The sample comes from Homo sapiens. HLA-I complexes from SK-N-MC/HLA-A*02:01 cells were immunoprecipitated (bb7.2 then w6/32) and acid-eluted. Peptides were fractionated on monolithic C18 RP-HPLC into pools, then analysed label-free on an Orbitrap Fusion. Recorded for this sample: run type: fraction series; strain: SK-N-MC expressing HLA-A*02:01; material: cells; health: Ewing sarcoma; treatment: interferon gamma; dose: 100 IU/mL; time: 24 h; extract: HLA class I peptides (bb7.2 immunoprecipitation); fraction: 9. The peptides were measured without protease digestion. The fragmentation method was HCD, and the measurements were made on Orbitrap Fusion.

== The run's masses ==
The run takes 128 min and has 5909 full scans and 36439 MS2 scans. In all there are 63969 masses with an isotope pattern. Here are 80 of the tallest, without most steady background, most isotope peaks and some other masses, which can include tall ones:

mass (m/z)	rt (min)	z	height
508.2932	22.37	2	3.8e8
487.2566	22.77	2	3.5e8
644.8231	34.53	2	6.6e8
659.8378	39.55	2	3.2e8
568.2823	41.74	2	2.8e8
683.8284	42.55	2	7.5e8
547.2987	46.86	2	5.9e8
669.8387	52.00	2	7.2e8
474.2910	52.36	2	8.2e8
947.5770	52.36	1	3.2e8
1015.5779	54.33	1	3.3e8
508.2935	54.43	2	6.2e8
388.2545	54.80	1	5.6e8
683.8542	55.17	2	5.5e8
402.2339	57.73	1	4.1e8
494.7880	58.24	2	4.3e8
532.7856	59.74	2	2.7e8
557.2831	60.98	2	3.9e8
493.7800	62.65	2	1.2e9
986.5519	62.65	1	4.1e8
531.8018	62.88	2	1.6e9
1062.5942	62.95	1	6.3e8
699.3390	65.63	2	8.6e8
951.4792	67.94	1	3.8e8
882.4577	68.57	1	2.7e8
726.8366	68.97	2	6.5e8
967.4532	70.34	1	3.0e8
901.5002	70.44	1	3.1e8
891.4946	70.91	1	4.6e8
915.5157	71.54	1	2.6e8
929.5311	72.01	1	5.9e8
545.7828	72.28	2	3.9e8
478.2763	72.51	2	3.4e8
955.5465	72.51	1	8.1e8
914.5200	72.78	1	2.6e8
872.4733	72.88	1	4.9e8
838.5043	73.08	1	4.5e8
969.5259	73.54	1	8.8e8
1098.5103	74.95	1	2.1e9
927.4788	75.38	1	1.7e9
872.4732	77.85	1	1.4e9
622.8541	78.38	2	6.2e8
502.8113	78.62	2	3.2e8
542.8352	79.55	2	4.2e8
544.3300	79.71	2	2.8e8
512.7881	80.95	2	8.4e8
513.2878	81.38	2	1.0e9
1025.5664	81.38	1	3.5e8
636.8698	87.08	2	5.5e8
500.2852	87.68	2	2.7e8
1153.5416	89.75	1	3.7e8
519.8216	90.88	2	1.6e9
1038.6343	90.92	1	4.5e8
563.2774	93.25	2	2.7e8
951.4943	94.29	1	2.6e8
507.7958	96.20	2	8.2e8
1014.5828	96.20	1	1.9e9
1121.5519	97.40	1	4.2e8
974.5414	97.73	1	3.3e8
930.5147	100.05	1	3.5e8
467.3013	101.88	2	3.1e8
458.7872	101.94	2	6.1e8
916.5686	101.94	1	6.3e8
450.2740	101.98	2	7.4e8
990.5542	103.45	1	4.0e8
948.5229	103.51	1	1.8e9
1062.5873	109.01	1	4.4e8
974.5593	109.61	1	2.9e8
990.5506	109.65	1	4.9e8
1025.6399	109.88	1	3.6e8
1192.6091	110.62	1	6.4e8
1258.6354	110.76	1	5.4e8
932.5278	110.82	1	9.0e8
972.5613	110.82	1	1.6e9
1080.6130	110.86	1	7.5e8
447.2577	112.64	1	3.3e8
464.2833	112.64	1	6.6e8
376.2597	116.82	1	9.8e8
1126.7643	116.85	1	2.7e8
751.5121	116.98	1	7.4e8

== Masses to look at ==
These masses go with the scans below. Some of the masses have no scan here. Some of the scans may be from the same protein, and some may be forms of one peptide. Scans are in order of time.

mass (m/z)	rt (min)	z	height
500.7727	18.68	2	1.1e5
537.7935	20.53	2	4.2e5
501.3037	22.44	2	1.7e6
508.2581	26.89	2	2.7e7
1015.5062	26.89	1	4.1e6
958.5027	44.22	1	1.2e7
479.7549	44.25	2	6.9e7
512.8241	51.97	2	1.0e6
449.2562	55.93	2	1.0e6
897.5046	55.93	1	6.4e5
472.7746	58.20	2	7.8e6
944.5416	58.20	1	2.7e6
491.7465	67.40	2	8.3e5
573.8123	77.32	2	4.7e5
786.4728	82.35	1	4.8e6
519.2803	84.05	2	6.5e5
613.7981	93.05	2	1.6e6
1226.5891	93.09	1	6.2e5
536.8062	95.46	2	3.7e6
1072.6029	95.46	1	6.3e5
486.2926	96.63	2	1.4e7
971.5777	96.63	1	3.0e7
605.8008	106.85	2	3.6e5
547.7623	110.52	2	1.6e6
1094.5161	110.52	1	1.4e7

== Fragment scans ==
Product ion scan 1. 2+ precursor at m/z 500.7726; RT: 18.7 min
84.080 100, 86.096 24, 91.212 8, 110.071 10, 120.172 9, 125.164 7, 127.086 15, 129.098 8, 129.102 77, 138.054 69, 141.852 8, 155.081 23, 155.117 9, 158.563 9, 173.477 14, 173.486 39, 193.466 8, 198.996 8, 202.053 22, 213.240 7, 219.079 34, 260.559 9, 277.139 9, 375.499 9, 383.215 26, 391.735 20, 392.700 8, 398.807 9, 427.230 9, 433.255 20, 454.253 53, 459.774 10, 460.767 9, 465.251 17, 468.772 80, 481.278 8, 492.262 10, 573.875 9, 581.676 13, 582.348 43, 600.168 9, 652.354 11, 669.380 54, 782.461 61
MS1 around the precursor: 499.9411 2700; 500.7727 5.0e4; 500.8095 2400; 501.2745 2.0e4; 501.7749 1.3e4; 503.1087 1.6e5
Fragment assignments: 383.215 y3, 454.253 y4, 582.348 y5, 669.380 y6, 782.461 y7, 391.735 y7^2+, 465.251 y8^2+, 219.079 b2, 652.354 y6-NH3, 433.255 y8-CH4SO^2+, 155.081 b2-CH4SO, 468.772 precursor-CH4SO^2+, 492.262 precursor-NH3^2+, 84.080 Imm-K-NH3, 86.096 Imm-L/I, 110.071 Imm-H
Best match: AM[Oxidation]LSKAHRA, 0.99

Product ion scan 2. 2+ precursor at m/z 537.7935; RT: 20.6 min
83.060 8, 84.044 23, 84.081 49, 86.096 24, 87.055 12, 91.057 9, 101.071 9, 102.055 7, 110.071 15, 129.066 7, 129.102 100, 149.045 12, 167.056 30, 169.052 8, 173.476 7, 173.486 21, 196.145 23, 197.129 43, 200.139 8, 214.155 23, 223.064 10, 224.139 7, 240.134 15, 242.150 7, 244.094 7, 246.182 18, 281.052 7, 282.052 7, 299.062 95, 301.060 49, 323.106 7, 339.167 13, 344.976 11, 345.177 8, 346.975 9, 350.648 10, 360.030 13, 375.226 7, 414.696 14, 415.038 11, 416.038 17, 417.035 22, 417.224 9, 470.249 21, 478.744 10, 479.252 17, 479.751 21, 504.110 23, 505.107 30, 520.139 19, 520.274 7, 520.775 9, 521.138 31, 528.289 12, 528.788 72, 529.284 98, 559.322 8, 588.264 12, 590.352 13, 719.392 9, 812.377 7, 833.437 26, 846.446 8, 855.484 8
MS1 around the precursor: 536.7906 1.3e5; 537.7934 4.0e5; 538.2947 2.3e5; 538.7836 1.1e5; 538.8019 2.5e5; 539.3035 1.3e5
Fragment assignments: 246.182 y2, 375.226 y3, 590.352 y5, 719.392 y6, 833.437 y7, 417.224 y7^2+, 242.150 b2, 479.252 b8^2+, 224.139 b2-H2O, 339.167 b3-NH3, 812.377 b7-NH3, 470.249 b8-H2O^2+, 101.071 a1, 214.155 a2, 528.788 precursor-H2O^2+, 529.284 precursor-NH3^2+, 345.177 int. ESK, 84.044 Imm-E-H2O, 84.081 Imm-K-NH3, 86.096 Imm-L/I, 87.055 Imm-N, 102.055 Imm-E
Best match: QLNESKEKV, 0.99

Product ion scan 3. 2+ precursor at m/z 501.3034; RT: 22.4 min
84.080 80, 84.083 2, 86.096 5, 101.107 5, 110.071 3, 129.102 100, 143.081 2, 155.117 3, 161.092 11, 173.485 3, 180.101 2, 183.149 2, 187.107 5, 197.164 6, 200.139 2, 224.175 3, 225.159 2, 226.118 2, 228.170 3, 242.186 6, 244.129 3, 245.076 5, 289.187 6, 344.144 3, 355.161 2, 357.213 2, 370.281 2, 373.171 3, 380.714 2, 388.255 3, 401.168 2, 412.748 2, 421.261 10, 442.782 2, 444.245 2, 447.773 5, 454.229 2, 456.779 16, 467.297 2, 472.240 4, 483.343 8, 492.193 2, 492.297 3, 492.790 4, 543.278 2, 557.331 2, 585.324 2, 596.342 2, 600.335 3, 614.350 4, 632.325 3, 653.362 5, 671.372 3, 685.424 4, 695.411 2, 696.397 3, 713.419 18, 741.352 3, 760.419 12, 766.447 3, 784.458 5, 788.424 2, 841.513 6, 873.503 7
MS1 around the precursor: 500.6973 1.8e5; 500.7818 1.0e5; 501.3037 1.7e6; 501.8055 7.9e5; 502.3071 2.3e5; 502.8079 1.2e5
Fragment assignments: 161.092 y2, 289.187 y3, 388.255 y4, 632.325 y6, 760.419 y7, 380.714 y7^2+, 873.503 y8, 242.186 b2, 370.281 b3, 614.350 b5, 713.419 b6, 357.213 b6^2+, 841.513 b7, 421.261 b7^2+, 456.779 b8^2+, 143.081 y2-H2O, 224.175 b2-H2O, 225.159 b2-NH3, 467.297 b4-H2O, 596.342 b5-H2O, 695.411 b6-H2O, 696.397 b6-NH3, 412.748 b7-NH3^2+, 447.773 b8-H2O^2+, 101.107 a1, 685.424 a6, 492.297 precursor-H2O^2+, 492.790 precursor-NH3^2+, 344.144 int. DEV, 355.161 int. KDE-H2O, 373.171 int. KDE, 472.240 int. KDEV, 84.080 Imm-K-NH3, 86.096 Imm-L/I
Best match: KLKDEVKAA, 0.99

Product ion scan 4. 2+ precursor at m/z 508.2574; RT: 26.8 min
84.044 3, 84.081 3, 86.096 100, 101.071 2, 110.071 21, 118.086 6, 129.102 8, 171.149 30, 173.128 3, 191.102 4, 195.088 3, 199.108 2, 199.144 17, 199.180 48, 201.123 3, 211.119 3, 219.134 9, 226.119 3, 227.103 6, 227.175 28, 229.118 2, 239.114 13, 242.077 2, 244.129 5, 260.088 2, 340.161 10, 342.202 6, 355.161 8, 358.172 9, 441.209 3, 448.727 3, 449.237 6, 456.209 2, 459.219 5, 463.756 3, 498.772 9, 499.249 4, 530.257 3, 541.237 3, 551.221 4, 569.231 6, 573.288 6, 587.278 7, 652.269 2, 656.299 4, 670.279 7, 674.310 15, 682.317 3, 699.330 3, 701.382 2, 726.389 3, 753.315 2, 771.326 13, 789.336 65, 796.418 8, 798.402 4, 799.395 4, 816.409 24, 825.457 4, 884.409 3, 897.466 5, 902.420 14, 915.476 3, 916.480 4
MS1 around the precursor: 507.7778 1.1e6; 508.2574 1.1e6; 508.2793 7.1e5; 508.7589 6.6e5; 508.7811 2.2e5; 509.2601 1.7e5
Fragment assignments: 358.172 y3, 459.219 y4, 530.257 y5, 587.278 y6, 674.310 y7, 789.336 y8, 902.420 y9, 227.175 b2, 342.202 b3, 448.727 b9^2+, 340.161 y3-H2O, 441.209 y4-H2O, 656.299 y7-H2O, 771.326 y8-H2O, 884.409 y9-H2O, 199.180 a2, 499.249 precursor-H2O^2+, 201.123 int. LD-CO, 211.119 int. TH-CO, 229.118 int. LD, 239.114 int. TH, 242.077 int. DSG-H2O, 260.088 int. DSG, 86.096 Imm-L/I, 110.071 Imm-H
Best match: ILDSGATHTT, 0.99
Likely interfering peptide: VVDKPEQTV, charge 2, m/z 507.78; its peaks: 118.086 y1, 199.144 b2, 219.134 y2, 573.288 y5, 701.382 y6, 796.418 b7, 816.409 y7, 897.466 b8, 915.476 y8

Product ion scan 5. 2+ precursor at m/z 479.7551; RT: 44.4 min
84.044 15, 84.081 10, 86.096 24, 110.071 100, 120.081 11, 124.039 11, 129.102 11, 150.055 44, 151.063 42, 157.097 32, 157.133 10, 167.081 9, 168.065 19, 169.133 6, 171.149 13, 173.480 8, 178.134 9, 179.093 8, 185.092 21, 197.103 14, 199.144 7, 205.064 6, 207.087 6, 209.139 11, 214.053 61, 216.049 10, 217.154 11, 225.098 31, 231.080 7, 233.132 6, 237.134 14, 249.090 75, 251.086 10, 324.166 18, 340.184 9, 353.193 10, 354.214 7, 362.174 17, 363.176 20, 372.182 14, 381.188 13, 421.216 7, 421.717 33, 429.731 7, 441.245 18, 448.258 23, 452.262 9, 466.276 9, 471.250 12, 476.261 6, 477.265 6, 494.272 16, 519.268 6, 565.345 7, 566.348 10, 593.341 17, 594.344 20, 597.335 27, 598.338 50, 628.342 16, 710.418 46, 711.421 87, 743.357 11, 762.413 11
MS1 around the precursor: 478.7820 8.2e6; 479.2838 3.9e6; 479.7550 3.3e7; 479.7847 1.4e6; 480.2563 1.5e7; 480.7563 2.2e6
Fragment assignments: 217.154 y2, 354.214 y3, 441.245 y4, 597.335 y6, 710.418 y7, 249.090 b2, 362.174 b3, 421.216 b8^2+, 199.144 y2-H2O, 185.092 b2-CH4SO, 231.080 b2-H2O, 324.166 int. VSH, 381.188 int. GVSH, 86.096 Imm-L/I, 110.071 Imm-H
Best match: TM[Oxidation]LGVSHVV, 0.99

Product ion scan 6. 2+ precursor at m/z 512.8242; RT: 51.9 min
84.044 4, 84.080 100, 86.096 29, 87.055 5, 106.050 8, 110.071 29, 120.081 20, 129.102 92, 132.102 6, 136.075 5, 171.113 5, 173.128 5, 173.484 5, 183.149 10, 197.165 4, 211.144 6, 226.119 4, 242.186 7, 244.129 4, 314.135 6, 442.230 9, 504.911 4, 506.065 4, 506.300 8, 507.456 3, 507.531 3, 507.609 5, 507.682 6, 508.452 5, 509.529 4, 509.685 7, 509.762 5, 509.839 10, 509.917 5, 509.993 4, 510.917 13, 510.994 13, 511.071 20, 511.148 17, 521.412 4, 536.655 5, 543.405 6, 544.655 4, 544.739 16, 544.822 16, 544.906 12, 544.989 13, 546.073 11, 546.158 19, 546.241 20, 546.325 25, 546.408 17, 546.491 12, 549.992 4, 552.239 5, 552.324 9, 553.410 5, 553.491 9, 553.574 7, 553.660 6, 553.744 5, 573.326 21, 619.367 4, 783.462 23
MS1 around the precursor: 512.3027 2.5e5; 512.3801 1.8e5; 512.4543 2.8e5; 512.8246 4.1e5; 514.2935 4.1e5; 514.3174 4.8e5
Fragment assignments: 132.102 y1, 573.326 y5, 783.462 y7, 242.186 b2, 84.080 Imm-K-NH3, 86.096 Imm-L/I
Best match: KLPLPTDKI, 0.50; or KLPLPESLK, 0.35; or something unlisted, 0.15
The fragments do not clearly separate these candidates.

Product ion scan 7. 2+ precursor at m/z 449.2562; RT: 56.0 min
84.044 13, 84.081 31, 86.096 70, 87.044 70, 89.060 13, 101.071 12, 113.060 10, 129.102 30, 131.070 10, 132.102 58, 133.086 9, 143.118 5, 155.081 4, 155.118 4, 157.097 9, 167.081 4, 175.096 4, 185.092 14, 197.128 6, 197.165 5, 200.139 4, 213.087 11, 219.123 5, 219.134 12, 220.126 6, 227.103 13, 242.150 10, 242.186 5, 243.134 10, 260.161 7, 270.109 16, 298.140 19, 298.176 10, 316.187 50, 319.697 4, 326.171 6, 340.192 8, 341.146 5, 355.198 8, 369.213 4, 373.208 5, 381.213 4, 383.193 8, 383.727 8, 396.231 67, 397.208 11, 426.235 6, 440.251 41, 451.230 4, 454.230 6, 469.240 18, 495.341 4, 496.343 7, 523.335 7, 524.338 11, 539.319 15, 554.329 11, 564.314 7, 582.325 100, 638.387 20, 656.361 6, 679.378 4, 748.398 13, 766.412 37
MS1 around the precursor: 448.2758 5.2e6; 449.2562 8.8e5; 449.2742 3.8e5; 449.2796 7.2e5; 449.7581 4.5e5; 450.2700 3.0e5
Fragment assignments: 132.102 y1, 219.134 y2, 316.187 y3, 200.139 b2, 469.240 b5, 582.325 b6, 679.378 b7, 340.192 b7^2+, 766.412 b8, 298.176 y3-H2O, 451.230 b5-H2O, 564.314 b6-H2O, 748.398 b8-H2O, 554.329 a6, 440.251 precursor-H2O^2+, 155.081 int. GP, 157.097 int. PS-CO, 167.081 int. PS-H2O, 185.092 int. PS, 213.087 int. PD, 270.109 int. GPD, 326.171 int. PDL, 341.146 int. AGPD, 383.193 int. GPDL, 84.081 Imm-K-NH3, 86.096 Imm-L/I
Best match: KAGPDLPSL, 0.99

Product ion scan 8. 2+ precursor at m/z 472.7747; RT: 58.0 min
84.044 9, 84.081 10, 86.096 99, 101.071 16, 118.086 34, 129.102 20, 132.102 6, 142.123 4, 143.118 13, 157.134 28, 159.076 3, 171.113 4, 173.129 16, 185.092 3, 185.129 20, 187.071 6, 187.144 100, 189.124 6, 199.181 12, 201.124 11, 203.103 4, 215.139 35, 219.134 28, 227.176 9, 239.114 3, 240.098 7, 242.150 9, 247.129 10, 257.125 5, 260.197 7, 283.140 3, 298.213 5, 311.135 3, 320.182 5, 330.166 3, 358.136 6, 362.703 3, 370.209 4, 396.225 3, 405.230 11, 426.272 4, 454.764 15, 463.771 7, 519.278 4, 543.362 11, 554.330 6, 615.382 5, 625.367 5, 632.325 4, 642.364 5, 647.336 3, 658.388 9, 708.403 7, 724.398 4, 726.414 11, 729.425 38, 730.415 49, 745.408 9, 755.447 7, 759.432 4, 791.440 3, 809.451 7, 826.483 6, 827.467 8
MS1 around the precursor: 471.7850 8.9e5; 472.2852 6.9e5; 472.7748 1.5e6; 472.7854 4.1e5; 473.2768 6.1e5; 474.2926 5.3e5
Fragment assignments: 118.086 y1, 219.134 y2, 320.182 y3, 519.278 y5, 647.336 y6, 185.129 b2, 298.213 b3, 426.272 b4, 554.330 b5, 625.367 b6, 726.414 b7, 827.467 b8, 201.124 y2-H2O, 708.403 b7-H2O, 809.451 b8-H2O, 157.134 a2, 463.771 precursor-H2O^2+, 370.209 int. IQQ, 84.044 Imm-Q-NH3, 86.096 Imm-L/I, 101.071 Imm-Q
Best match: ALIQQATTV, 0.99

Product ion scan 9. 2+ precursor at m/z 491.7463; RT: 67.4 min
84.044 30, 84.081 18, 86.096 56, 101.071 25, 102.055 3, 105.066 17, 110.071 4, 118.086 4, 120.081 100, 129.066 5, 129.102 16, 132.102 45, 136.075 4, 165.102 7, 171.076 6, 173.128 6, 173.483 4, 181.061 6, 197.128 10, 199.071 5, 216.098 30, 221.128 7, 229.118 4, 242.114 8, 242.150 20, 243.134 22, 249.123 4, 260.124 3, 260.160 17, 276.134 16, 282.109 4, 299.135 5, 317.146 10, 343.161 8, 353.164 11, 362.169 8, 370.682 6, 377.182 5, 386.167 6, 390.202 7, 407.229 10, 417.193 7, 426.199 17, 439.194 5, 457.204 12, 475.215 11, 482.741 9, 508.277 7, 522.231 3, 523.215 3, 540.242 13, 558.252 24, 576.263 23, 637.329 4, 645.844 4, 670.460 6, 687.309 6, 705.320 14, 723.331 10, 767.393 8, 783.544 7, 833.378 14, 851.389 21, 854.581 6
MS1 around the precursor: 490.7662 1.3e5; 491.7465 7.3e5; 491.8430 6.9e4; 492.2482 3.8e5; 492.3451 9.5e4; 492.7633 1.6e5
Fragment assignments: 132.102 y1, 260.160 y2, 407.229 y3, 508.277 y4, 767.393 y7, 216.098 b2, 317.146 b3, 475.215 b5, 576.263 b6, 723.331 b7, 851.389 b8, 242.150 y2-H2O, 243.134 y2-NH3, 390.202 y3-NH3, 199.071 b2-NH3, 299.135 b3-H2O, 386.167 b4-H2O, 457.204 b5-H2O, 558.252 b6-H2O, 705.320 b7-H2O, 833.378 b8-H2O, 482.741 precursor-H2O^2+, 221.128 int. TF-CO, 242.114 int. TSA-H2O, 249.123 int. TF, 260.124 int. TSA, 276.134 int. FQ, 377.182 int. TFQ, 84.044 Imm-Q-NH3, 86.096 Imm-L/I, 101.071 Imm-Q, 120.081 Imm-F
Best match: SQTSATFQL, 0.99

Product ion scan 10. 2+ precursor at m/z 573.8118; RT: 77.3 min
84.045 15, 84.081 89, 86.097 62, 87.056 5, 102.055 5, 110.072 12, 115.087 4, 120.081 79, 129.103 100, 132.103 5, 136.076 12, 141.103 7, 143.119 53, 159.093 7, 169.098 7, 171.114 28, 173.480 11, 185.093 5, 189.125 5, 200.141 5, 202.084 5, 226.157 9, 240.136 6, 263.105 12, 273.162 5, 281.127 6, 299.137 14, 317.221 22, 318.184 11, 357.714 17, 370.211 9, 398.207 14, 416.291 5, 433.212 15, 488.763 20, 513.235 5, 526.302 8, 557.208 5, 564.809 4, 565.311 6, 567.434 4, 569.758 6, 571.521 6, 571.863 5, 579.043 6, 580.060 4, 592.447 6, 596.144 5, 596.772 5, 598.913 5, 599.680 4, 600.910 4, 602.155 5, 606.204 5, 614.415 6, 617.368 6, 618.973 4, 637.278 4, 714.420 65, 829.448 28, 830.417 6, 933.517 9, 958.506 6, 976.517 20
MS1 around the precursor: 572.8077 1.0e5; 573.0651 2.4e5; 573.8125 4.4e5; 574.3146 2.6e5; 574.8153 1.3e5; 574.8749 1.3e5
Fragment assignments: 132.103 y1, 189.125 y2, 317.221 y3, 416.291 y4, 617.368 y6, 714.420 y7, 357.714 y7^2+, 829.448 y8, 976.517 y9, 488.763 y9^2+, 171.114 b2, 318.184 b3, 433.212 b4, 830.417 b8, 958.506 b9, 143.119 a2, 564.809 precursor-H2O^2+, 185.093 int. PS, 202.084 int. SN, 263.105 int. FD, 281.127 int. PSN-H2O, 299.137 int. PSN, 398.207 int. PSNV, 526.302 int. PSNVK, 84.081 Imm-K-NH3, 86.097 Imm-L/I, 87.056 Imm-N, 120.081 Imm-F
Best match: GLFDPSNVKGL, 0.99

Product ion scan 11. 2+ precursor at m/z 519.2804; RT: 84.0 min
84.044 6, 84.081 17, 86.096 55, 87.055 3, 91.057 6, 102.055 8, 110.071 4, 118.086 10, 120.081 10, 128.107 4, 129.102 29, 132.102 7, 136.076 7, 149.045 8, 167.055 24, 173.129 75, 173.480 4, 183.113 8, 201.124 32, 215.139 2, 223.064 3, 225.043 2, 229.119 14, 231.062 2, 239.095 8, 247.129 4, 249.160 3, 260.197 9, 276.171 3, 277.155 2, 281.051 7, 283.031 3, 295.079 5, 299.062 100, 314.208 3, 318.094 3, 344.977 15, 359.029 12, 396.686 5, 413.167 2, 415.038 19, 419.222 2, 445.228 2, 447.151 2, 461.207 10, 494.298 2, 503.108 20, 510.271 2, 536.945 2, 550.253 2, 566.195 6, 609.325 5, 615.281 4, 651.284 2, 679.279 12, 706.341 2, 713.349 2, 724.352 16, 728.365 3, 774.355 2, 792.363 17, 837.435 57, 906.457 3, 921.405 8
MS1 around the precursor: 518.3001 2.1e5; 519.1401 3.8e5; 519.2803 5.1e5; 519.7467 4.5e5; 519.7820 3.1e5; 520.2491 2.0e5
Fragment assignments: 132.102 y1, 260.197 y2, 494.298 y4, 609.325 y5, 724.352 y6, 837.435 y7, 419.222 y7^2+, 201.124 b2, 314.208 b3, 906.457 b8, 706.341 y6-H2O, 183.113 b2-H2O, 173.129 a2, 510.271 precursor-H2O^2+, 318.094 int. DDS, 84.081 Imm-K-NH3, 86.096 Imm-L/I, 120.081 Imm-F
Best match: SILDDSFKL, 0.99

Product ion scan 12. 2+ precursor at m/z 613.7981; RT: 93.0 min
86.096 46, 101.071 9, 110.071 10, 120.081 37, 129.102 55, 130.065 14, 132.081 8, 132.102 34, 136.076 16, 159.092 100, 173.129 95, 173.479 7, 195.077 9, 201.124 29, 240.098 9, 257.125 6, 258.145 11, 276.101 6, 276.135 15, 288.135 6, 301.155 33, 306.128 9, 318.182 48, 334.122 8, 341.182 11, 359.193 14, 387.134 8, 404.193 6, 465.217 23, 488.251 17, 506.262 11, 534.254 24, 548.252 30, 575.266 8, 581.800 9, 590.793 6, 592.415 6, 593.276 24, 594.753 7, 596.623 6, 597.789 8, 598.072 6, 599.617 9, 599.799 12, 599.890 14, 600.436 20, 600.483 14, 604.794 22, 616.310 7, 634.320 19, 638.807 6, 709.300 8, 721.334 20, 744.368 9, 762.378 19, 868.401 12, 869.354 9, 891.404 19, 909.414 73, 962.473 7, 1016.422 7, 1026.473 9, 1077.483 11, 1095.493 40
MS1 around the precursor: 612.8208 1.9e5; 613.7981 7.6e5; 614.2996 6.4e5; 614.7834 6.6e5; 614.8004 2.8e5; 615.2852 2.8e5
Fragment assignments: 132.102 y1, 318.182 y2, 465.217 y3, 593.276 y4, 721.334 y5, 868.401 y6, 1026.473 y8, 201.124 b2, 258.145 b3, 359.193 b4, 506.262 b5, 634.320 b6, 762.378 b7, 909.414 b8, 1095.493 b9, 575.266 y4-H2O, 962.473 y8-CH4SO, 341.182 b4-H2O, 488.251 b5-H2O, 616.310 b6-H2O, 744.368 b7-H2O, 891.404 b8-H2O, 1077.483 b9-H2O, 173.129 a2, 581.800 precursor-CH4SO^2+, 604.794 precursor-H2O^2+, 257.125 int. QQ, 276.101 int. QM[Oxidation], 276.135 int. FQ, 306.128 int. M[Oxidation]W-CO, 334.122 int. M[Oxidation]W, 404.193 int. FQQ, 86.096 Imm-L/I, 101.071 Imm-Q, 120.081 Imm-F, 159.092 Imm-W
Best match: SLGTFQQM[Oxidation]WI, 0.99

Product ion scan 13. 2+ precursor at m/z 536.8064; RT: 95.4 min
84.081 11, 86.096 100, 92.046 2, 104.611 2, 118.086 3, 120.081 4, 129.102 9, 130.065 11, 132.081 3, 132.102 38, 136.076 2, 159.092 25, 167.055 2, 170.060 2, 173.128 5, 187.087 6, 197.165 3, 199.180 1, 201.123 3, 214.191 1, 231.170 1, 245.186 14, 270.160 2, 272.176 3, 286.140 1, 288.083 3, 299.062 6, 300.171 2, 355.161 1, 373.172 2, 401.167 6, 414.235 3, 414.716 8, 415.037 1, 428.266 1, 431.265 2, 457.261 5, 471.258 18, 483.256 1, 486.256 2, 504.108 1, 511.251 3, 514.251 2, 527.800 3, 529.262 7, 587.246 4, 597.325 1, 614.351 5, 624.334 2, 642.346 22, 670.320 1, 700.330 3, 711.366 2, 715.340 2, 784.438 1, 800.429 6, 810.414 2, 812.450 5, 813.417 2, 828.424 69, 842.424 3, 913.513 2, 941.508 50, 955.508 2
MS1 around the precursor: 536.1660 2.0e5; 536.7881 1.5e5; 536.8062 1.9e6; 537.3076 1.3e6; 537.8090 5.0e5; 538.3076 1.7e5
Fragment assignments: 132.102 y1, 245.186 y2, 431.265 y3, 414.235 b4, 529.262 b5, 642.346 b6, 828.424 b7, 414.716 b7^2+, 941.508 b8, 471.258 b8^2+, 813.417 y7-H2O, 511.251 b5-H2O, 624.334 b6-H2O, 810.414 b7-H2O, 214.191 a2, 614.351 a6, 800.429 a7, 913.513 a8, 527.800 precursor-H2O^2+, 272.176 int. IW-CO, 286.140 int. LGD, 288.083 int. GDD, 300.171 int. IW, 401.167 int. LGDD, 84.081 Imm-K-NH3, 86.096 Imm-L/I, 159.092 Imm-W
Best match: KLGDDIWII, 0.99

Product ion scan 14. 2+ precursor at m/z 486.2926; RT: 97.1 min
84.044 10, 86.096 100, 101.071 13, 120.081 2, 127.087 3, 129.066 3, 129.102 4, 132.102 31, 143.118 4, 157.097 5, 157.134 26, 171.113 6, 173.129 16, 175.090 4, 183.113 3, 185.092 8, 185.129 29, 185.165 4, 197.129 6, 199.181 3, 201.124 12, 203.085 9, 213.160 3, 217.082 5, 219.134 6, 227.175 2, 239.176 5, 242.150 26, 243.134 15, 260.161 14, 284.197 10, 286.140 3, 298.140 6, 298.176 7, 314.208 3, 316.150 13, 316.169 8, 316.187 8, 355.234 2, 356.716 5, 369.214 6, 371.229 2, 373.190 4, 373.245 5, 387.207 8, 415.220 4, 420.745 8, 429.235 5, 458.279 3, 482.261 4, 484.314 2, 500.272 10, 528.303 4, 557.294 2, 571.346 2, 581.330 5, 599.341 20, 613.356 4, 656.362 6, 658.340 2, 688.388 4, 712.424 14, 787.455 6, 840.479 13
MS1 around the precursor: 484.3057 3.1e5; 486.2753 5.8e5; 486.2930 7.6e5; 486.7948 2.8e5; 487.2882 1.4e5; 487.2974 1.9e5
Fragment assignments: 132.102 y1, 260.161 y2, 373.245 y3, 688.388 y6, 787.455 y7, 185.129 b2, 284.197 b3, 500.272 b5, 599.341 b6, 712.424 b7, 840.479 b8, 242.150 y2-H2O, 243.134 y2-NH3, 355.234 y3-H2O, 482.261 b5-H2O, 581.330 b6-H2O, 157.134 a2, 571.346 a6, 185.165 int. LV-CO, 213.160 int. LV, 217.082 int. TD, 298.140 int. VTD-H2O, 316.150 int. VTD, 415.220 int. VTDV, 429.235 int. LVTD, 84.044 Imm-Q-NH3, 86.096 Imm-L/I, 101.071 Imm-Q
Best match: ALVTDVIQL, 0.95
Likely interfering peptide: SLLGLGDPSL, charge 2, m/z 486.27; its peaks: 201.124 b2, 219.134 y2, 314.208 b3, 316.187 y3, 371.229 b4, 484.314 b5, 656.362 b7, 658.340 y7

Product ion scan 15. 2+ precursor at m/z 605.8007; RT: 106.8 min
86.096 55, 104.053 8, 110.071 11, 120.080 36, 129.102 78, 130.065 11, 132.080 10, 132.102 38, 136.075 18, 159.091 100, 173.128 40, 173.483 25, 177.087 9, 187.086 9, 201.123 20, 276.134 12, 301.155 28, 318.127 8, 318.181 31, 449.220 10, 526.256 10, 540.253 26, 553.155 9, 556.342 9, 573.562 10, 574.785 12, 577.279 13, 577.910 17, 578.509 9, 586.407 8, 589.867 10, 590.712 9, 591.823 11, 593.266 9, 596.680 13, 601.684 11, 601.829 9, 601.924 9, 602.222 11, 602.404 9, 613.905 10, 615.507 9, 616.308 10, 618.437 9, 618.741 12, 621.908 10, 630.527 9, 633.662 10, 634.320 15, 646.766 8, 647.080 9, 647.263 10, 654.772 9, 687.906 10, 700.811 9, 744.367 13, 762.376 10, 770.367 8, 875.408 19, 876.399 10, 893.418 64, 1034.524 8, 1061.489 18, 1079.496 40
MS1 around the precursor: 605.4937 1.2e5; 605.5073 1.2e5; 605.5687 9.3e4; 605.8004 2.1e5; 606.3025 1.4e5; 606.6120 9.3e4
Compared with scan 12, this peptide measures about 15.99 Da lighter. Shared peaks include that scan's b2, b6, b7, y1 and y2. Moved by the same mass: scan 12's b8 to 893.418, b9 to 1079.496, y3 to 449.220, y4 to 577.279.
Fragment assignments: 132.102 y1, 318.181 y2, 449.220 y3, 577.279 y4, 201.123 b2, 634.320 b6, 762.376 b7, 893.418 b8, 1079.496 b9, 616.308 b6-H2O, 744.367 b7-H2O, 875.408 b8-H2O, 876.399 b8-NH3, 1061.489 b9-H2O, 173.128 a2, 276.134 int. FQ, 318.127 int. MW, 86.096 Imm-L/I, 104.053 Imm-M, 120.080 Imm-F, 159.091 Imm-W
Best match: SLGTFQQMWI, 0.99

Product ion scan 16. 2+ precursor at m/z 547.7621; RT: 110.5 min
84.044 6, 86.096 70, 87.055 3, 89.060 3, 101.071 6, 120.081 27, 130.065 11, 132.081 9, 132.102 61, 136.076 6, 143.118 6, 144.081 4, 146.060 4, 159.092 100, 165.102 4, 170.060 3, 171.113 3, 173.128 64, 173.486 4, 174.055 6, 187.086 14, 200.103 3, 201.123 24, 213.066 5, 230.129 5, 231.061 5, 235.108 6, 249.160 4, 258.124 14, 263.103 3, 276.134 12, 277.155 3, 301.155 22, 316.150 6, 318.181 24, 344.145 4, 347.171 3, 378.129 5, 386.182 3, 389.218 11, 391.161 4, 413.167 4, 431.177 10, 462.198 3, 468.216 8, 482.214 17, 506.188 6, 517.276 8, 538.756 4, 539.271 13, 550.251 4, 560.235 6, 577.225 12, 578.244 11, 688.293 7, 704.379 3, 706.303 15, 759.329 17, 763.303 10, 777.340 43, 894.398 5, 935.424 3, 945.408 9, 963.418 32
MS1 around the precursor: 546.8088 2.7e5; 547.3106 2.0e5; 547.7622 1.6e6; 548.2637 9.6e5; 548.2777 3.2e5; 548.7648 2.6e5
Fragment assignments: 132.102 y1, 318.181 y2, 389.218 y3, 517.276 y4, 894.398 y7, 201.123 b2, 316.150 b3, 431.177 b4, 578.244 b5, 706.303 b6, 777.340 b7, 963.418 b8, 413.167 b4-H2O, 560.235 b5-H2O, 688.293 b6-H2O, 759.329 b7-H2O, 945.408 b8-H2O, 173.128 a2, 550.251 a5, 935.424 a8, 538.756 precursor-H2O^2+, 200.103 int. QA, 230.129 int. AW-CO, 231.061 int. DD, 235.108 int. DF-CO, 258.124 int. AW, 263.103 int. DF, 276.134 int. FQ, 344.145 int. LDD, 347.171 int. FQA, 378.129 int. DDF, 386.182 int. QAW, 391.161 int. DFQ, 462.198 int. DFQA, 506.188 int. DDFQ, 84.044 Imm-Q-NH3, 86.096 Imm-L/I, 101.071 Imm-Q, 120.081 Imm-F, 159.092 Imm-W
Best match: SLDDFQAWL, 0.99

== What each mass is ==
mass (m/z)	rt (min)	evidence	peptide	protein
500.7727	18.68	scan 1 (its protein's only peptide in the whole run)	AM[Oxidation]LSKAHRA	FAM222B (rests on one peptide)
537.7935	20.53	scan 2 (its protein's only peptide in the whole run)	QLNESKEKV	EEA1 (rests on one peptide)
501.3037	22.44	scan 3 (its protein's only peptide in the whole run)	KLKDEVKAA	RBM26 (rests on one peptide)
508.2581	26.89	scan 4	ILDSGATHTT	ACTL6A
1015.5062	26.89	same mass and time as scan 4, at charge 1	ILDSGATHTT	ACTL6A
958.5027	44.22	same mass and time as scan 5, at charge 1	TM[Oxidation]LGVSHVV	ACTL6A
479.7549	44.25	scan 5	TM[Oxidation]LGVSHVV	ACTL6A
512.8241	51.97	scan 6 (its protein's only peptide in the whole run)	KLPLPTDKI (only a guess)	TDRD7, if the peptide is right (rests on one peptide)
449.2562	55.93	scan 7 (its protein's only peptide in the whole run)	KAGPDLPSL	CDC42EP4 (rests on one peptide)
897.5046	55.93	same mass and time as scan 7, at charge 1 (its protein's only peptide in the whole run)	KAGPDLPSL	CDC42EP4 (rests on one peptide)
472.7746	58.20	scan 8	ALIQQATTV	RPL9
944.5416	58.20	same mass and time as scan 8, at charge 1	ALIQQATTV	RPL9
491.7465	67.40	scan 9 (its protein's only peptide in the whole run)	SQTSATFQL	NAE1 (rests on one peptide)
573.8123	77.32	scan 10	GLFDPSNVKGL	ACTL6A (or a close relative)
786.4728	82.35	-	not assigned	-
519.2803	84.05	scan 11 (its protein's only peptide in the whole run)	SILDDSFKL	HEPH (rests on one peptide)
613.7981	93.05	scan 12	SLGTFQQM[Oxidation]WI	ACTL6A (or a close relative)
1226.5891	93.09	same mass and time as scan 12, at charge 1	SLGTFQQM[Oxidation]WI	ACTL6A (or a close relative)
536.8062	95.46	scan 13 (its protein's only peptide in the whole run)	KLGDDIWII	EMC2 (rests on one peptide)
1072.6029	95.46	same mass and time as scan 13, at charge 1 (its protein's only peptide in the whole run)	KLGDDIWII	EMC2 (rests on one peptide)
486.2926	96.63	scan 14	ALVTDVIQL	PLPPR3
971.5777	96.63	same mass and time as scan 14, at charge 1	ALVTDVIQL	PLPPR3
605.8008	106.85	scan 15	SLGTFQQMWI	ACTL6A (or a close relative)
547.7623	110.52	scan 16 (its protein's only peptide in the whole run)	SLDDFQAWL	SPTBN2 (rests on one peptide)
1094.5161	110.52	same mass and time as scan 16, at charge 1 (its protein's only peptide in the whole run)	SLDDFQAWL	SPTBN2 (rests on one peptide)

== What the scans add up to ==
- Scans 4, 5, 10, 12 and 15: 4 peptides of Actin-like protein 6A (ACTL6A, O96019). These scans cover residues 169-178, 307-317, 321-329 and 402-411 of its 429 residues. 2 of the peptides could also come from a close relative.